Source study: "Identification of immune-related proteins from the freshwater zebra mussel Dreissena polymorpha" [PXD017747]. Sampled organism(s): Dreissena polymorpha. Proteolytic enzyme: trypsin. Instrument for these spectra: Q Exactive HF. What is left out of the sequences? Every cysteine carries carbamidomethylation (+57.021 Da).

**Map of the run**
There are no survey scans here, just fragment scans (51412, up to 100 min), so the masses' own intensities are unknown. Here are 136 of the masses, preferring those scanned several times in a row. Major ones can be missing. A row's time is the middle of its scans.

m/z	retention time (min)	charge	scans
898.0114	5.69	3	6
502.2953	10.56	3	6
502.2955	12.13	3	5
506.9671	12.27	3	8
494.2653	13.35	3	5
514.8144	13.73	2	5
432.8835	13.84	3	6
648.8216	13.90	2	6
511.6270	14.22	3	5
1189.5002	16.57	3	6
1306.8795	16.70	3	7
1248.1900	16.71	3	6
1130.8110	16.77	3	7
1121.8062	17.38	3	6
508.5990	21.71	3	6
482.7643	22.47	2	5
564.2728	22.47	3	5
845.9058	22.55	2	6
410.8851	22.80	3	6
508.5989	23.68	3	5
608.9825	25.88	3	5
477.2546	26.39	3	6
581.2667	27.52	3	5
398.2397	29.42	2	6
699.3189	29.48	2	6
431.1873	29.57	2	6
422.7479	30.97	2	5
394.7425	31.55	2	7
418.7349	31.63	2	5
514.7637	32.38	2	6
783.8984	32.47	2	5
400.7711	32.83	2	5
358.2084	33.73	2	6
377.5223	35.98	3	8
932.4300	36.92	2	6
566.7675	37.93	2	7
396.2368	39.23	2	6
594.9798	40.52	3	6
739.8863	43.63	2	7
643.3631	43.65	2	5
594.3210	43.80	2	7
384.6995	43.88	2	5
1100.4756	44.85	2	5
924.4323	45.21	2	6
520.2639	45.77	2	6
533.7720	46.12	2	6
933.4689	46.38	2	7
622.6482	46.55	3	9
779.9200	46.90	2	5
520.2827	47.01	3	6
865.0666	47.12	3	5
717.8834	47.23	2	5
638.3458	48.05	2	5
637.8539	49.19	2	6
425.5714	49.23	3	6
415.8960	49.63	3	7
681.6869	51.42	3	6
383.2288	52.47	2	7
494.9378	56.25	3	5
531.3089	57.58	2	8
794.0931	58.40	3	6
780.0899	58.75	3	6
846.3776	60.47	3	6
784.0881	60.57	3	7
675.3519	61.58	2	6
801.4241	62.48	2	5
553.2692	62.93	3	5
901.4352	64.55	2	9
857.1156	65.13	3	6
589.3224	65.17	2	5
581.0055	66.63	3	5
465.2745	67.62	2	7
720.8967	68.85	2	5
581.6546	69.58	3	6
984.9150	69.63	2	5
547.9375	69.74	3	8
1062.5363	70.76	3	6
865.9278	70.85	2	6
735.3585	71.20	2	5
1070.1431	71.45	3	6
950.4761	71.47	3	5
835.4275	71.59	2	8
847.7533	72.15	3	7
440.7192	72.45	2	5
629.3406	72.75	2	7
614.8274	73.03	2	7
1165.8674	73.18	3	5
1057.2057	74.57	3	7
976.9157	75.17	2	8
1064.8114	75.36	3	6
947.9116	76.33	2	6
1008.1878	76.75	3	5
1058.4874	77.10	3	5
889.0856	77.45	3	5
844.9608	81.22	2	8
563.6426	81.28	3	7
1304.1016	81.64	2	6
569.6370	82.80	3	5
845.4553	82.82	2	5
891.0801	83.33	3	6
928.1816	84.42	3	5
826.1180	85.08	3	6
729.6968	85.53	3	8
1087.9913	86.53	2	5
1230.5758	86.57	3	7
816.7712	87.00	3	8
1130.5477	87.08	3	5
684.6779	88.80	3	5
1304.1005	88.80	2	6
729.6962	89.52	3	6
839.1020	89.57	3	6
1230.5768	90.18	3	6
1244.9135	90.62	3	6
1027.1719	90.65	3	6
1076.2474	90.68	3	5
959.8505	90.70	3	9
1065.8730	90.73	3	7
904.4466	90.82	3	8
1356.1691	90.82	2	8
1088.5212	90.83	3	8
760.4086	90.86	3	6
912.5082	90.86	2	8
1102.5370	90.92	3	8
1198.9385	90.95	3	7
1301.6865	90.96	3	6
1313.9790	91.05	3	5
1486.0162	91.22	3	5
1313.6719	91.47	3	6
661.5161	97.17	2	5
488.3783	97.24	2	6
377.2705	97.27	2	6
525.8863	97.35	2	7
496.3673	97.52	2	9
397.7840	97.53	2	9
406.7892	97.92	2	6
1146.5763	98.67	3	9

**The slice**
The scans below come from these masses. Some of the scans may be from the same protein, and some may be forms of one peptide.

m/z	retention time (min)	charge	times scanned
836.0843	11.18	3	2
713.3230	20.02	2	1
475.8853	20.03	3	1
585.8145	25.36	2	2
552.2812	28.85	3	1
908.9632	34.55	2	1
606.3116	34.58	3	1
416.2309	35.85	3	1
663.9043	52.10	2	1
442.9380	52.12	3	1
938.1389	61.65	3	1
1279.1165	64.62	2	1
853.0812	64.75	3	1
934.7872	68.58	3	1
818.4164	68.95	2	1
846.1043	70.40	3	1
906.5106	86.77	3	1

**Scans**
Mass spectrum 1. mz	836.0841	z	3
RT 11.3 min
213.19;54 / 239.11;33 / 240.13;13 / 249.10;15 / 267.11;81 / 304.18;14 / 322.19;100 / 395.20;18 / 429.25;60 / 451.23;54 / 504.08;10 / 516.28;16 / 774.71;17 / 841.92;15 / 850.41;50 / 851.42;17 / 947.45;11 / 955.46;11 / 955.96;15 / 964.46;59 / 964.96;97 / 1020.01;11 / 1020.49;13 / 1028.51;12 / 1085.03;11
Peak annotations:
y4+ 429.25
y5+ 516.28
y8+ 851.42
y15++ 850.41
y17++ 964.46
y18++ 1028.51
y20+++ 774.71
b3+ 322.19
b4+ 451.23
y17-H2O++ 955.46
y17-NH3++ 955.96
y18-NH3++ 1020.01
b3-H2O+ 304.18
b7-H2O++ 395.20
int TH 239.11
int HE-H2O 249.10
int HE 267.11
y17++ isotope 964.96
Top hit: AIHEKPMPTHENNRPTHSPGQK
Reliability: high

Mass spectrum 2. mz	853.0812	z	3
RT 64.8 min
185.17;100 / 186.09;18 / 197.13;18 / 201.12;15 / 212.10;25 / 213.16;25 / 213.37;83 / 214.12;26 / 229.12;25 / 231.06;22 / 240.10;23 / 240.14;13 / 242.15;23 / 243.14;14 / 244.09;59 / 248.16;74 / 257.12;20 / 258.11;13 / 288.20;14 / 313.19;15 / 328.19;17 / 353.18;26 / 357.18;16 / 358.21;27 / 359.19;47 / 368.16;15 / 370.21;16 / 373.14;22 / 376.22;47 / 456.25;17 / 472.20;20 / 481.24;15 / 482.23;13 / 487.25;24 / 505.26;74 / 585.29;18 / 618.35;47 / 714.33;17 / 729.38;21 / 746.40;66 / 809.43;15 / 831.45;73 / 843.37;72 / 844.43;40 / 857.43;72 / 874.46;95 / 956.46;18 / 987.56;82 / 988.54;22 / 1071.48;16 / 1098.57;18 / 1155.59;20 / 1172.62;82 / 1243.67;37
Peak annotations:
y2+ 248.16
y3+ 376.22
y4+ 505.26
y5+ 618.35
y6+ 746.40
y7+ 874.46
y8+ 987.56
y10+ 1172.62
y11+ 1243.67
b2+ 213.16
b3+ 328.19
b4+ 456.25
b5+ 585.29
b6+ 714.33
b7+ 843.37
b8+ 956.46
b9+ 1071.48
y3-H2O+ 358.21
y3-NH3+ 359.19
y4-H2O+ 487.25
y6-NH3+ 729.38
y7-NH3+ 857.43
y9-NH3+ 1098.57
y10-NH3+ 1155.59
a2+ 185.17
int GQ 186.09
int ID-CO 201.12
int ID 229.12
int DD 231.06
int QE-H2O 240.10
int QI 242.15
int EL 243.14
int DQ 244.09
int QQ 257.12
int QE 258.11
int IDQ 357.18
int QIQ 370.21
int DQE 373.14
int LDDQ 472.20
Top hit: VIDQEEELDDQAGQIQQLEQTK
Reliability: very high

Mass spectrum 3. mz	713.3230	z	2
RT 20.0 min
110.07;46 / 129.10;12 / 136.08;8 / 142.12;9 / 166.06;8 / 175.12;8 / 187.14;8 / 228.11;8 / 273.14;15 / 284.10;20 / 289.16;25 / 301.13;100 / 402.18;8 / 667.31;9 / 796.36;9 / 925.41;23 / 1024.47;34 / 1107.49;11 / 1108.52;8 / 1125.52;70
Peak annotations:
y1+ 175.12
y6+ 667.31
y7+ 796.36
y8+ 925.41
y9+ 1024.47
y10+ 1125.52
b2+ 301.13
b3+ 402.18
a2+ 273.14
H immonium 110.07
Y immonium 136.08
Top hit: YHTVEEGGNTYR
Reliability: very high

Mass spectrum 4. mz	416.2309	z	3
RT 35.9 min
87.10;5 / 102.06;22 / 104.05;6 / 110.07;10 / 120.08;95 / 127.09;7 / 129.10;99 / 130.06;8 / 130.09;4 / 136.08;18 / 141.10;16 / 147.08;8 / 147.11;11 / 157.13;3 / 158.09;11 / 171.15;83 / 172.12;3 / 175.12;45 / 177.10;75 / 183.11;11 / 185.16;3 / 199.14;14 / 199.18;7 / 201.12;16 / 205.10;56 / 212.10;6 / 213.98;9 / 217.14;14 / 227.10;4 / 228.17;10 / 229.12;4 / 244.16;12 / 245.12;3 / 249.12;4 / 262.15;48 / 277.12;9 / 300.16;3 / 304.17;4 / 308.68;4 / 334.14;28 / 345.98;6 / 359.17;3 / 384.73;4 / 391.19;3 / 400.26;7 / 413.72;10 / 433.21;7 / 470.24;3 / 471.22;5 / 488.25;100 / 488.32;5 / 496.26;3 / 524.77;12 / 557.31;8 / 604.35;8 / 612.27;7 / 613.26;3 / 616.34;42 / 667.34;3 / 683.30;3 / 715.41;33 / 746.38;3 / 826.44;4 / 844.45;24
Peak annotations:
y1+ 175.12
y2+ 262.15
y3+ 391.19
y4+ 488.25
y5+ 616.34
y5++ 308.68
y6+ 715.41
y7+ 844.45
y8++ 496.26
y9++ 524.77
b2+ 199.14
y1-NH3+ 158.09
y2-NH3+ 245.12
y4-H2O+ 470.24
y4-NH3+ 471.22
y5-NH3++ 300.16
y7-H2O+ 826.44
y7-H2O++ 413.72
a2+ 171.15
a3+ 228.17
int GF-CO 177.10
int EV-CO 201.12
int GF 205.10
int PE 227.10
int EV 229.12
int FE-CO 249.12
int FE 277.12
int VGF 304.17
int GFE 334.14
int VGFE 433.21
E immonium 102.06
F immonium 120.08
Top hit: VVGFEVKPESR
Reliability: very high

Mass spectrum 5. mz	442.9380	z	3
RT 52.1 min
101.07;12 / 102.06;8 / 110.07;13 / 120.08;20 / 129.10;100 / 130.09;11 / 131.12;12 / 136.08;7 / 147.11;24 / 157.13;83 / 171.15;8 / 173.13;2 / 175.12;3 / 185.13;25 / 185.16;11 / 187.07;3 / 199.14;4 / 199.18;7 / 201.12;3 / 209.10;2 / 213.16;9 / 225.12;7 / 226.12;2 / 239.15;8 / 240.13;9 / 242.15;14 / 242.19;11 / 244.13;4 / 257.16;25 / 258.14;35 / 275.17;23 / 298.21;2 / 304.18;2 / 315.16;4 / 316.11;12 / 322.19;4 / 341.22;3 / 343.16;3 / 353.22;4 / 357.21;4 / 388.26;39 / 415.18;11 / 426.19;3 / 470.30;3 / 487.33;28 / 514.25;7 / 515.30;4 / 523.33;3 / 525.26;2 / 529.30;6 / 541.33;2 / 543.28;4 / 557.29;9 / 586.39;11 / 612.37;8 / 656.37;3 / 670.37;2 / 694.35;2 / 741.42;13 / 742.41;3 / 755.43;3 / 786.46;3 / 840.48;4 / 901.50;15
Peak annotations:
y1+ 147.11
y2+ 275.17
y3+ 388.26
y4+ 487.33
y5+ 586.39
y7+ 786.46
y8+ 901.50
y9++ 515.30
b2+ 185.13
b3+ 298.21
b5+ 541.33
b6+ 612.37
b7+ 741.42
b8+ 840.48
y1-H2O+ 129.10
y1-NH3+ 130.09
y2-H2O+ 257.16
y2-NH3+ 258.14
y4-NH3+ 470.30
b5-H2O+ 523.33
a2+ 157.13
int VV-CO 171.15
int VL-CO 185.16
int DA 187.07
int VV 199.14
int VL 213.16
int LQ 242.15
int LK 242.19
int KD 244.13
int KDA 315.16
int DAE 316.11
int VLQ 341.22
int LKD 357.21
int DAEV 415.18
Q immonium 101.07
E immonium 102.06
Top hit: ALLKDAEVVLQK
Reliability: very high

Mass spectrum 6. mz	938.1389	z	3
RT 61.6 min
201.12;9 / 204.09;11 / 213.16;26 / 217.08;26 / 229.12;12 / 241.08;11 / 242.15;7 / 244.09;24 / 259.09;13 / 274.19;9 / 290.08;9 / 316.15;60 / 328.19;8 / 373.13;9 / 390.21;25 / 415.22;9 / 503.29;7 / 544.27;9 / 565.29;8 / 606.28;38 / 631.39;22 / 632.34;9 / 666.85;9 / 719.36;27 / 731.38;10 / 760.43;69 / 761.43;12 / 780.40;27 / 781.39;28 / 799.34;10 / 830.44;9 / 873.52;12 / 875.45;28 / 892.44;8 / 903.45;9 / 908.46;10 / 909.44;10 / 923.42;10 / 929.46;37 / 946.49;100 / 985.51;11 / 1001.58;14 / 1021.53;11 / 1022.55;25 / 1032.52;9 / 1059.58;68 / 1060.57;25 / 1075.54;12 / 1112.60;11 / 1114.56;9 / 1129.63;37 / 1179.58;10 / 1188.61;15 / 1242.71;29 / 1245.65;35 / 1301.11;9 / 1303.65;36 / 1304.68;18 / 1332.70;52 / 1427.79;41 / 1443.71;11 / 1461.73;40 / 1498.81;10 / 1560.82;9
Compared with scan 2, the neutral mass is about 255.17 Da heavier. Shared peaks include scan 2's b2+ and b3+. Moved by the same mass: that scan's y3+ to 631.39 (y5+ here), y4+ to 760.43 (y6+ here), y5+ to 873.52 (y7+ here), y6+ to 1001.58 (y8+ here), y7+ to 1129.63 (y9+ here).
Peak annotations:
y2+ 274.19
y5+ 631.39
y6+ 760.43
y7+ 873.52
y8+ 1001.58
y9+ 1129.63
y10+ 1242.71
y12+ 1427.79
y13+ 1498.81
y17++ 985.51
y19++ 1114.56
b2+ 213.16
b3+ 328.19
y9-NH3+ 1112.60
int DQE 373.13
Top hit: VIDQEEELDDQAGQIQQLEQTKVR
Reliability: very high

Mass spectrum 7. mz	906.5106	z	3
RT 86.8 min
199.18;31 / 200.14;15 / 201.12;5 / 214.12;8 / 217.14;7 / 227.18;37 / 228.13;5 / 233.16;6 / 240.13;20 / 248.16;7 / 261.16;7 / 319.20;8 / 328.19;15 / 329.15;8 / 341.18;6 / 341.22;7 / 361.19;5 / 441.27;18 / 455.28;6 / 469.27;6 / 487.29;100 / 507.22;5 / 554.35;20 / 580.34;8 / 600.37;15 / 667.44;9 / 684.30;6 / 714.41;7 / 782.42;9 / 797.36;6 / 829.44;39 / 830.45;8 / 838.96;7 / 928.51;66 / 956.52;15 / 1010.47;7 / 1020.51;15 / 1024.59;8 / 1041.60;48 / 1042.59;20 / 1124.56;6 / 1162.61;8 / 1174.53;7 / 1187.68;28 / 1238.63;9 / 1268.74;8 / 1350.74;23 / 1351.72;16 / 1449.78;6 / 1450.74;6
Peak annotations:
y2+ 248.16
y3+ 319.20
y5+ 487.29
y6+ 600.37
y7+ 714.41
y8+ 829.44
y9+ 928.51
y10+ 1041.60
y12+ 1268.74
b2+ 227.18
b4+ 441.27
b5+ 554.35
b6+ 667.44
b9+ 1024.59
b10+ 1187.68
b11+ 1350.74
b12+ 1449.78
b13++ 782.42
b14++ 838.96
y5-H2O+ 469.27
b14-NH3++ 830.45
a2+ 199.18
int NL-CO 200.14
int VN 214.12
int NL 228.13
int PAA 240.13
int LVD 328.19
int VDN 329.15
int PAAT 341.18
int NLL 341.22
Top hit: ILVDLIKNDYYVNLLVDNLPAATK
Reliability: very high

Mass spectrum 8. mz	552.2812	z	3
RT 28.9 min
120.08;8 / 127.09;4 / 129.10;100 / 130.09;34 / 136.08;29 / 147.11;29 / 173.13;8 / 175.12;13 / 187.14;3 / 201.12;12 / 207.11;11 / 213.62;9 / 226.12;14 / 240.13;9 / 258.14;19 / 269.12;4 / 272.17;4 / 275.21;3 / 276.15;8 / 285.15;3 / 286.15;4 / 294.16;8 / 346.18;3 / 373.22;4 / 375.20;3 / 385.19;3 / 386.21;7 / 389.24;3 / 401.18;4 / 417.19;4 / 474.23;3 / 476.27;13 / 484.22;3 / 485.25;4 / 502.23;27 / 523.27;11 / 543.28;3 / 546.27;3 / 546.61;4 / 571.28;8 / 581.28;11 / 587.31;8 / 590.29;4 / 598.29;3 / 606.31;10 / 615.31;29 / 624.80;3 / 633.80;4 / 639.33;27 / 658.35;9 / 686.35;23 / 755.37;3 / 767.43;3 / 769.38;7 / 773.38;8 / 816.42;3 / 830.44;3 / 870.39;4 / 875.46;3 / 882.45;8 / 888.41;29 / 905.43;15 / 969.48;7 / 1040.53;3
Peak annotations:
y1+ 147.11
y2+ 276.15
y3+ 389.24
y4+ 476.27
y5+ 639.33
y6+ 767.43
y7+ 882.45
y8+ 969.48
y8++ 485.25
y9+ 1040.53
b2+ 286.15
b3+ 401.18
b4+ 502.23
b5+ 615.31
b6+ 686.35
b7+ 773.38
b8+ 888.41
b10++ 590.29
b11++ 633.80
y1-H2O+ 129.10
y1-NH3+ 130.09
y2-H2O+ 258.14
b2-NH3+ 269.12
b4-H2O+ 484.22
b5-NH3+ 598.29
b7-H2O+ 755.37
b8-H2O+ 870.39
b10-H2O++ 581.28
b11-H2O++ 624.80
a4+ 474.23
a5+ 587.31
a6+ 658.35
prec-H2O+++ 546.27
prec-NH3+++ 546.61
int SL-CO 173.13
int SL 201.12
Y immonium 136.08
Top hit: ERDTLASDKYSLEK
Reliability: very high

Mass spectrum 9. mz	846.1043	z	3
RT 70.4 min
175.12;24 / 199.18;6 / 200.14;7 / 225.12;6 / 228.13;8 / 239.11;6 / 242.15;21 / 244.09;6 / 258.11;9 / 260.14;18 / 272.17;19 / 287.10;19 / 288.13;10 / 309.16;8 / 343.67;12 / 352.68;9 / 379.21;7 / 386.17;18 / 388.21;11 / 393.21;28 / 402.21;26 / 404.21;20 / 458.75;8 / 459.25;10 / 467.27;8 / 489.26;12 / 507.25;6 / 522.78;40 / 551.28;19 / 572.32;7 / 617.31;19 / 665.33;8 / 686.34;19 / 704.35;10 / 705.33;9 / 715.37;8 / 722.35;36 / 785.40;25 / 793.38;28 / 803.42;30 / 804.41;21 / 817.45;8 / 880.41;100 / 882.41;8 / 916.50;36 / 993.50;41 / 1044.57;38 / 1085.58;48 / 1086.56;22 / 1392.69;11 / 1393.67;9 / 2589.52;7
Peak annotations: nothing assigned
Top hit: none found
Several fragments fit a peptide of similar m/z: HTHLQSVLQVGNDLISAGNFGAEK, charge 3, m/z 845.77; its peaks: b2+ 239.11, y4+ 404.21, b4+ 489.26, y5+ 551.28, b5+ 617.31, y6+ 665.33, b6+ 704.35, y7+ 722.35, y8+ 793.38, b7+ 803.42, y9+ 880.41, b8+ 916.50, y10+ 993.50

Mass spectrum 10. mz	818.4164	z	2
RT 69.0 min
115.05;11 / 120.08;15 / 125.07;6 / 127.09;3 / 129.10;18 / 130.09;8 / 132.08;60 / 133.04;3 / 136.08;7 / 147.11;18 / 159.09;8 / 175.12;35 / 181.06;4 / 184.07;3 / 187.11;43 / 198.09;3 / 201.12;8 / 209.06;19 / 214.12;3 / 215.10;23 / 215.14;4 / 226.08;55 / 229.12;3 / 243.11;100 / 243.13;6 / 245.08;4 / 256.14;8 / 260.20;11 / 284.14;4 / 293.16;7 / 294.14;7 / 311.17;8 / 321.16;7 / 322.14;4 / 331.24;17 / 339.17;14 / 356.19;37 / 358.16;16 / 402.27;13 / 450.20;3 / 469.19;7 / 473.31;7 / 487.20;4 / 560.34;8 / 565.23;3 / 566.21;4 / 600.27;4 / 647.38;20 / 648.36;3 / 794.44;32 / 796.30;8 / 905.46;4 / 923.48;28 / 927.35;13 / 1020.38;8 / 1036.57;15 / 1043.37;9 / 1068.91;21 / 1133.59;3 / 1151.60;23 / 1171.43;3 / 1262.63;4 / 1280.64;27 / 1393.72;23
Peak annotations:
y1+ 147.11
y2+ 260.20
y3+ 331.24
y4+ 402.27
y5+ 473.31
y6+ 560.34
y7+ 647.38
y8+ 794.44
y9+ 923.48
y10+ 1036.57
y11+ 1151.60
y12+ 1280.64
y13+ 1393.72
b2+ 243.11
b3+ 356.19
b5+ 600.27
y1-H2O+ 129.10
y1-NH3+ 130.09
y11-H2O+ 1133.59
y12-H2O+ 1262.63
b2-NH3+ 226.08
b3-NH3+ 339.17
int DL-CO 201.12
int AAA 214.12
int LE-CO 215.14
int DL 229.12
int LE 243.13
int ED 245.08
int FSS 322.14
int LED 358.16
int EDLE 487.20
F immonium 120.08
Top hit: NQLEDLEFSSAAAIK
Reliability: very high

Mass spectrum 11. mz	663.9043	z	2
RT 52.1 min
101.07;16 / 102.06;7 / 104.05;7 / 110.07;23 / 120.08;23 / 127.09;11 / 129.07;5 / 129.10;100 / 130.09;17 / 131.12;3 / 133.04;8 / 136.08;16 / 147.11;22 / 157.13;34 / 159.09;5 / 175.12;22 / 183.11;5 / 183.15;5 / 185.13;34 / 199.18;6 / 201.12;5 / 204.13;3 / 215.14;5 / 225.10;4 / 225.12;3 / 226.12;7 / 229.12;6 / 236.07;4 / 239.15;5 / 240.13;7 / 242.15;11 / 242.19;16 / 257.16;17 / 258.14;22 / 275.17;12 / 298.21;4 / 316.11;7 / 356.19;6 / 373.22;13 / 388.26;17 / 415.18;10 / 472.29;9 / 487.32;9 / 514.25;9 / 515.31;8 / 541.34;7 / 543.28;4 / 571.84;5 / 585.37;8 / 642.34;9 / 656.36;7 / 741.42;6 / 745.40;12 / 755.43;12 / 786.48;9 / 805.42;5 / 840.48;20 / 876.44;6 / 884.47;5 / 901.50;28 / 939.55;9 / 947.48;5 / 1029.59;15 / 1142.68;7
Same neutral mass as scan 5, at another charge and at about the same time. Recurring here: scan 5's b8+, y1+, y2+, y3+, y4+, y7+, y8+ and y9++.
Peak annotations:
y1+ 147.11
y2+ 275.17
y3+ 388.26
y4+ 487.32
y7+ 786.48
y8+ 901.50
y9+ 1029.59
y9++ 515.31
y10+ 1142.68
y10++ 571.84
b2+ 185.13
b3+ 298.21
b5+ 541.34
b7+ 741.42
b8+ 840.48
b9+ 939.55
y1-H2O+ 129.10
y1-NH3+ 130.09
y2-H2O+ 257.16
y2-NH3+ 258.14
y8-NH3+ 884.47
a2+ 157.13
int DAE 316.11
int DAEV 415.18
Q immonium 101.07
E immonium 102.06
Top hit: ALLKDAEVVLQK
Reliability: very high

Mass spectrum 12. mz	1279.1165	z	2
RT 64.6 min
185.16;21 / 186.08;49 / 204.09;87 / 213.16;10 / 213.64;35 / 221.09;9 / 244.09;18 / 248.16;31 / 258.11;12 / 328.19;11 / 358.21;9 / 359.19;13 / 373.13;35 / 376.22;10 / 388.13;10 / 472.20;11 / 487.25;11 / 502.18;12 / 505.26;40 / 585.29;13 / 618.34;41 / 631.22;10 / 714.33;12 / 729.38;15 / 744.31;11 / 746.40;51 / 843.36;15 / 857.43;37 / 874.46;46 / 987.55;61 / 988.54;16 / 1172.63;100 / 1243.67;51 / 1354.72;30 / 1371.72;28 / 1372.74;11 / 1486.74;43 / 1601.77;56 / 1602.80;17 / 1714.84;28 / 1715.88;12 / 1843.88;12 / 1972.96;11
Same neutral mass as scan 2, in a different charge state and at about the same time. The peaks in common include that scan's y3+, y4+, y5+, y6+, y7+, y8+, y10+ and y11+.
Peak annotations:
y2+ 248.16
y3+ 376.22
y4+ 505.26
y5+ 618.34
y6+ 746.40
y7+ 874.46
y8+ 987.55
y10+ 1172.63
y11+ 1243.67
y12+ 1371.72
y13+ 1486.74
y14+ 1601.77
y15+ 1714.84
y16+ 1843.88
y17+ 1972.96
b2+ 213.16
b3+ 328.19
b5+ 585.29
b6+ 714.33
b7+ 843.36
y3-H2O+ 358.21
y3-NH3+ 359.19
y4-H2O+ 487.25
y6-NH3+ 729.38
y7-NH3+ 857.43
y12-NH3+ 1354.72
a2+ 185.16
int DQ 244.09
int QE 258.11
int DQE 373.13
int EEE 388.13
int DQEE 502.18
Top hit: VIDQEEELDDQAGQIQQLEQTK
Reliability: very high

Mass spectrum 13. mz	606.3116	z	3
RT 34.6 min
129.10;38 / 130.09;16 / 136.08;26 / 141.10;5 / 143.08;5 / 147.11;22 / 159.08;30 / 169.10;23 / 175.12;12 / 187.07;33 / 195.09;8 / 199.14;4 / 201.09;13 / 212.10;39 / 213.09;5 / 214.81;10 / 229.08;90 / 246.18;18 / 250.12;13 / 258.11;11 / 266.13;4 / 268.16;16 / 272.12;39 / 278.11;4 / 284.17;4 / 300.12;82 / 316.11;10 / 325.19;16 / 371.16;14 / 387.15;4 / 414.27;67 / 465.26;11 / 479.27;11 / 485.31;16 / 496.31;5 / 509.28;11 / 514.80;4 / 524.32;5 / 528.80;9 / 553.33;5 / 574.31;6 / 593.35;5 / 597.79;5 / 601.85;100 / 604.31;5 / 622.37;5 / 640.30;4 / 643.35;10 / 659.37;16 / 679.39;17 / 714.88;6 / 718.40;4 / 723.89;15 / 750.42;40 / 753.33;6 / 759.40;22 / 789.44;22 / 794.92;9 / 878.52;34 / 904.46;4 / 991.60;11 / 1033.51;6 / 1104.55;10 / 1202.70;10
Peak annotations:
y1+ 147.11
y2+ 246.18
y4+ 414.27
y5+ 485.31
y6+ 622.37
y7+ 679.39
y8+ 750.42
y9+ 878.52
y10+ 991.60
y10++ 496.31
y11++ 553.33
y12+ 1202.70
y12++ 601.85
y13++ 659.37
y14++ 723.89
y15++ 759.40
y16++ 794.92
b2+ 229.08
b3+ 300.12
b4+ 371.16
y1-H2O+ 129.10
y1-NH3+ 130.09
y12-NH3++ 593.35
y14-H2O++ 714.88
a2+ 201.09
a3+ 272.12
int AP-CO 141.10
int AA 143.08
int DA-CO 159.08
int AP 169.10
int DA 187.07
int GH 195.09
int PN 212.10
int DP 213.09
int DAA 258.11
int AGH 266.13
int PAV 268.16
int AED 316.11
int PNL 325.19
int DAAE 387.15
int PNLKA 524.32
Top hit: [Acetyl]-ADAAEDPNLKAGHAPAVK
Reliability: very high

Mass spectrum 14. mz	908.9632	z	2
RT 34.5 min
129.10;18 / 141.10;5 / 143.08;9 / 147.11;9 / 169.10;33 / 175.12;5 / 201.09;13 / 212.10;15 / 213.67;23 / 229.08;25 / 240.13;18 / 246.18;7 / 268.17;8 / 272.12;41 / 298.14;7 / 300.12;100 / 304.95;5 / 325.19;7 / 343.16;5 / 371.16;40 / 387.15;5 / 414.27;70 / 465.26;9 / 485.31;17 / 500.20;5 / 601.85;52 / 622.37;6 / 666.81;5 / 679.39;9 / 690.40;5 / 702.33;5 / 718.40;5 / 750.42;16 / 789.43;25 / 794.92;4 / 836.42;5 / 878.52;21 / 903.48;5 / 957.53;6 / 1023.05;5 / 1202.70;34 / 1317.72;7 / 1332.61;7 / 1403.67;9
Same neutral mass as scan 13, at another charge and at about the same time. Shared peaks include that scan's y5+, y6+, y7+, y8+, y9+, y12+, y12++ and y16++.
Peak annotations:
y1+ 147.11
y2+ 246.18
y4+ 414.27
y5+ 485.31
y6+ 622.37
y7+ 679.39
y8+ 750.42
y9+ 878.52
y12+ 1202.70
y12++ 601.85
y13+ 1317.72
y16++ 794.92
b2+ 229.08
b3+ 300.12
b4+ 371.16
b5+ 500.20
b13+ 1332.61
b13++ 666.81
b14+ 1403.67
b14++ 702.33
y1-H2O+ 129.10
a2+ 201.09
a3+ 272.12
a4+ 343.16
int AP-CO 141.10
int AA 143.08
int AP 169.10
int PN 212.10
int APA 240.13
int PAV 268.17
int PNL 325.19
int DAAE 387.15
Top hit: [Acetyl]-ADAAEDPNLKAGHAPAVK
Reliability: very high

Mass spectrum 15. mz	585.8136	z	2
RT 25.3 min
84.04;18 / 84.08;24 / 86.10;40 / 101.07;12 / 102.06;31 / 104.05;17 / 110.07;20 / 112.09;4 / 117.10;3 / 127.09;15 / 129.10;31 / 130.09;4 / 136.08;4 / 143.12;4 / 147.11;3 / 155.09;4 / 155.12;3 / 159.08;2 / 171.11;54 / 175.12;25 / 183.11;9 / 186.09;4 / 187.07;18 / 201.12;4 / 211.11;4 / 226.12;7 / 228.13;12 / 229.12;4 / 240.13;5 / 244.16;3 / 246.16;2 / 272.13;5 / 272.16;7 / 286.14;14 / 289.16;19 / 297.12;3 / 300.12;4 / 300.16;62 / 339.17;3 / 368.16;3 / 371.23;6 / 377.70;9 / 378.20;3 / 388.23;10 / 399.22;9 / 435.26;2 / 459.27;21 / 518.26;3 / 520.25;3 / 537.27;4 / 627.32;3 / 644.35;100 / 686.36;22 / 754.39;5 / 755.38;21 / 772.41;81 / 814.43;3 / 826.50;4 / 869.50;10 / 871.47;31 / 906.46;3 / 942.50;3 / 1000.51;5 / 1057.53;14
Peak annotations:
y1+ 175.12
y2+ 289.16
y3+ 388.23
y4+ 459.27
y6+ 644.35
y7+ 772.41
y8+ 871.47
y9+ 1000.51
y10+ 1057.53
b2+ 171.11
b3+ 300.16
b4+ 399.22
y6-NH3+ 627.32
y7-NH3+ 755.38
y7-NH3++ 378.20
a2+ 143.12
a3+ 272.16
int GE-CO 159.08
int QG 186.09
int GE 187.07
int EV-CO 201.12
int EV-H2O 211.11
int VQ 228.13
int EV 229.12
int GEV 286.14
E-H2O immonium 84.04
L/I immonium 86.10
Q immonium 101.07
E immonium 102.06
R-NH3 immonium 112.09
Top hit: LGEVQGQAVNR
Reliability: very high

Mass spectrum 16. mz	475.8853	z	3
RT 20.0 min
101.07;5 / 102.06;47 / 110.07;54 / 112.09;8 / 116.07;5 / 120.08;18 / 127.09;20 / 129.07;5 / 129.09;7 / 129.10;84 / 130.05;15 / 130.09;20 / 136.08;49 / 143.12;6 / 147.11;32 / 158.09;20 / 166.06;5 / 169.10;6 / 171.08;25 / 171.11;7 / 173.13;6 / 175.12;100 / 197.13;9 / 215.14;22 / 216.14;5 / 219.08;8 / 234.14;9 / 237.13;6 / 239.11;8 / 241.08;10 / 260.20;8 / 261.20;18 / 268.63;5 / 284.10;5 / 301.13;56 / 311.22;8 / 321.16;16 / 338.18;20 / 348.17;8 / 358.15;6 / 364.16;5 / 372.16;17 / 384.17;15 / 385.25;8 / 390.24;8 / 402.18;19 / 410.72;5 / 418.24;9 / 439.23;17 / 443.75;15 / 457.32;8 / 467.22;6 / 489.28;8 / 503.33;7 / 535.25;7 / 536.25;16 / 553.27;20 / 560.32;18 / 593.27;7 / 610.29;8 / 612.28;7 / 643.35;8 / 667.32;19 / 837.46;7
Same neutral mass as scan 3, in a different charge state and at about the same time. Shared peaks include that scan's b2+, b3+, y1+ and y6+.
Peak annotations:
y1+ 175.12
y2+ 338.18
y3+ 439.23
y4+ 553.27
y5+ 610.29
y6+ 667.32
b2+ 301.13
b3+ 402.18
y1-NH3+ 158.09
y2-NH3+ 321.16
y4-NH3+ 536.25
y4-NH3++ 268.63
y5-NH3+ 593.27
b3-H2O+ 384.17
b5-H2O+ 612.28
int HT 239.11
int HTVE 467.22
E immonium 102.06
H immonium 110.07
R-NH3 immonium 112.09
Y immonium 136.08
Top hit: YHTVEEGGNTYR
Reliability: very high

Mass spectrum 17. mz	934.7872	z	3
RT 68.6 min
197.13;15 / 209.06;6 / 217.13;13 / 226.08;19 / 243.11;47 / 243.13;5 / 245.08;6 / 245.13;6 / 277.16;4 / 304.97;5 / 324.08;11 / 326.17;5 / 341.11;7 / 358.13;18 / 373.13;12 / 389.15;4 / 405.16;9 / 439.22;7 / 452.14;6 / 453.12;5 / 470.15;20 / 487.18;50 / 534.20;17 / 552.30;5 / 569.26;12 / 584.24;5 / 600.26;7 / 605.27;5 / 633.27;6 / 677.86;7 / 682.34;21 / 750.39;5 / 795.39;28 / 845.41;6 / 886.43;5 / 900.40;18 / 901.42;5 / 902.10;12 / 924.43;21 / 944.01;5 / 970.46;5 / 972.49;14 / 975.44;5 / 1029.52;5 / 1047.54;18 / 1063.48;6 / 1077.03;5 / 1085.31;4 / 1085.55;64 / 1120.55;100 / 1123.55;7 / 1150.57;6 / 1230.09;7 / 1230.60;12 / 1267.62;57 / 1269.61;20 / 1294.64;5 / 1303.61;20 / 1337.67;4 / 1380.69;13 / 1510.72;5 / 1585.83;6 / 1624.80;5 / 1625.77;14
Peak annotations:
y12++ 677.86
y17++ 944.01
y18++ 972.49
y20++ 1085.55
y22++ 1230.09
y23++ 1303.61
b2+ 197.13
b5+ 633.27
y4-H2O++ 243.13
y12-NH3+ 1337.67
y20-NH3++ 1077.03
a5+ 605.27
y22++ isotope 1230.60
Top hit: VPFCEPEGGAEFKPENLGEVLRGDR
Reliability: high
Looks chimeric with: NQDEIFPVEGGELYEK, charge 2, m/z 933.94; its peaks: b2+ 243.11, b3+ 358.13, y3+ 439.22, b4+ 487.18, y4+ 552.30, b5+ 600.26, y7+ 795.39, y8+ 924.43, y10+ 1120.55, y11+ 1267.62, y12+ 1380.69

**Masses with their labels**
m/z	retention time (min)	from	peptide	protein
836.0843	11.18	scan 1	AIHEKPMPTHENNRPTHSPGQK	Death-associated protein 1 (A0A9D4I457)
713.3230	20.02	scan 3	YHTVEEGGNTYR	Transmembrane 9 superfamily member (A0A9D4CU10)
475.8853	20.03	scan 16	YHTVEEGGNTYR	Transmembrane 9 superfamily member (A0A9D4CU10)
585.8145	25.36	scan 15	LGEVQGQAVNR	Myosin motor domain-containing protein (A0A9D4MHX9)
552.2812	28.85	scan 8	ERDTLASDKYSLEK	Myosin motor domain-containing protein (A0A9D4MHX9)
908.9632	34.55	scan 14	[Acetyl]-ADAAEDPNLKAGHAPAVK	Death-associated protein 1 (A0A9D4I457)
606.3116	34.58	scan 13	[Acetyl]-ADAAEDPNLKAGHAPAVK	Death-associated protein 1 (A0A9D4I457)
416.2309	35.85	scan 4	VVGFEVKPESR	Transmembrane 9 superfamily member (A0A9D4CU10)
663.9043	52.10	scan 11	ALLKDAEVVLQK	Myosin motor domain-containing protein (A0A9D4MHX9)
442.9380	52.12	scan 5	ALLKDAEVVLQK	Myosin motor domain-containing protein (A0A9D4MHX9)
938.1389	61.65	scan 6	VIDQEEELDDQAGQIQQLEQTKVR	Myosin motor domain-containing protein (A0A9D4MHX9)
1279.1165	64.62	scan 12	VIDQEEELDDQAGQIQQLEQTK	Myosin motor domain-containing protein (A0A9D4MHX9)
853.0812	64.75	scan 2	VIDQEEELDDQAGQIQQLEQTK	Myosin motor domain-containing protein (A0A9D4MHX9)
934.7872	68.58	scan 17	VPFCEPEGGAEFKPENLGEVLRGDR	Transmembrane 9 superfamily member (A0A9D4CU10)
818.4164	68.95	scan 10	NQLEDLEFSSAAAIK	Myosin motor domain-containing protein (A0A9D4MHX9)
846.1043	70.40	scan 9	not assigned	-
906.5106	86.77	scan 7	ILVDLIKNDYYVNLLVDNLPAATK	Transmembrane 9 superfamily member (A0A9D4CU10)

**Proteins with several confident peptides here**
- Scans 1, 13 and 14: 2 peptides of Death-associated protein 1 (DPMN_184029, A0A9D4I457). These scans cover residues 2-19 and 81-102 of its 110 residues.
- Scans 2, 5, 6, 8, 10, 11, 12 and 15: 6 peptides of Myosin motor domain-containing protein (DPMN_000729, A0A9D4MHX9). These scans cover residues 1780-1793, 1845-1868, 1930-1940, 1957-1968 and 1984-1998 of its 2023 residues.
- Scans 3, 4, 7, 16 and 17: 4 peptides of Transmembrane 9 superfamily member (DPMN_057215, A0A9D4CU10). These scans cover residues 57-81, 116-139 and 176-198 of its 280 residues.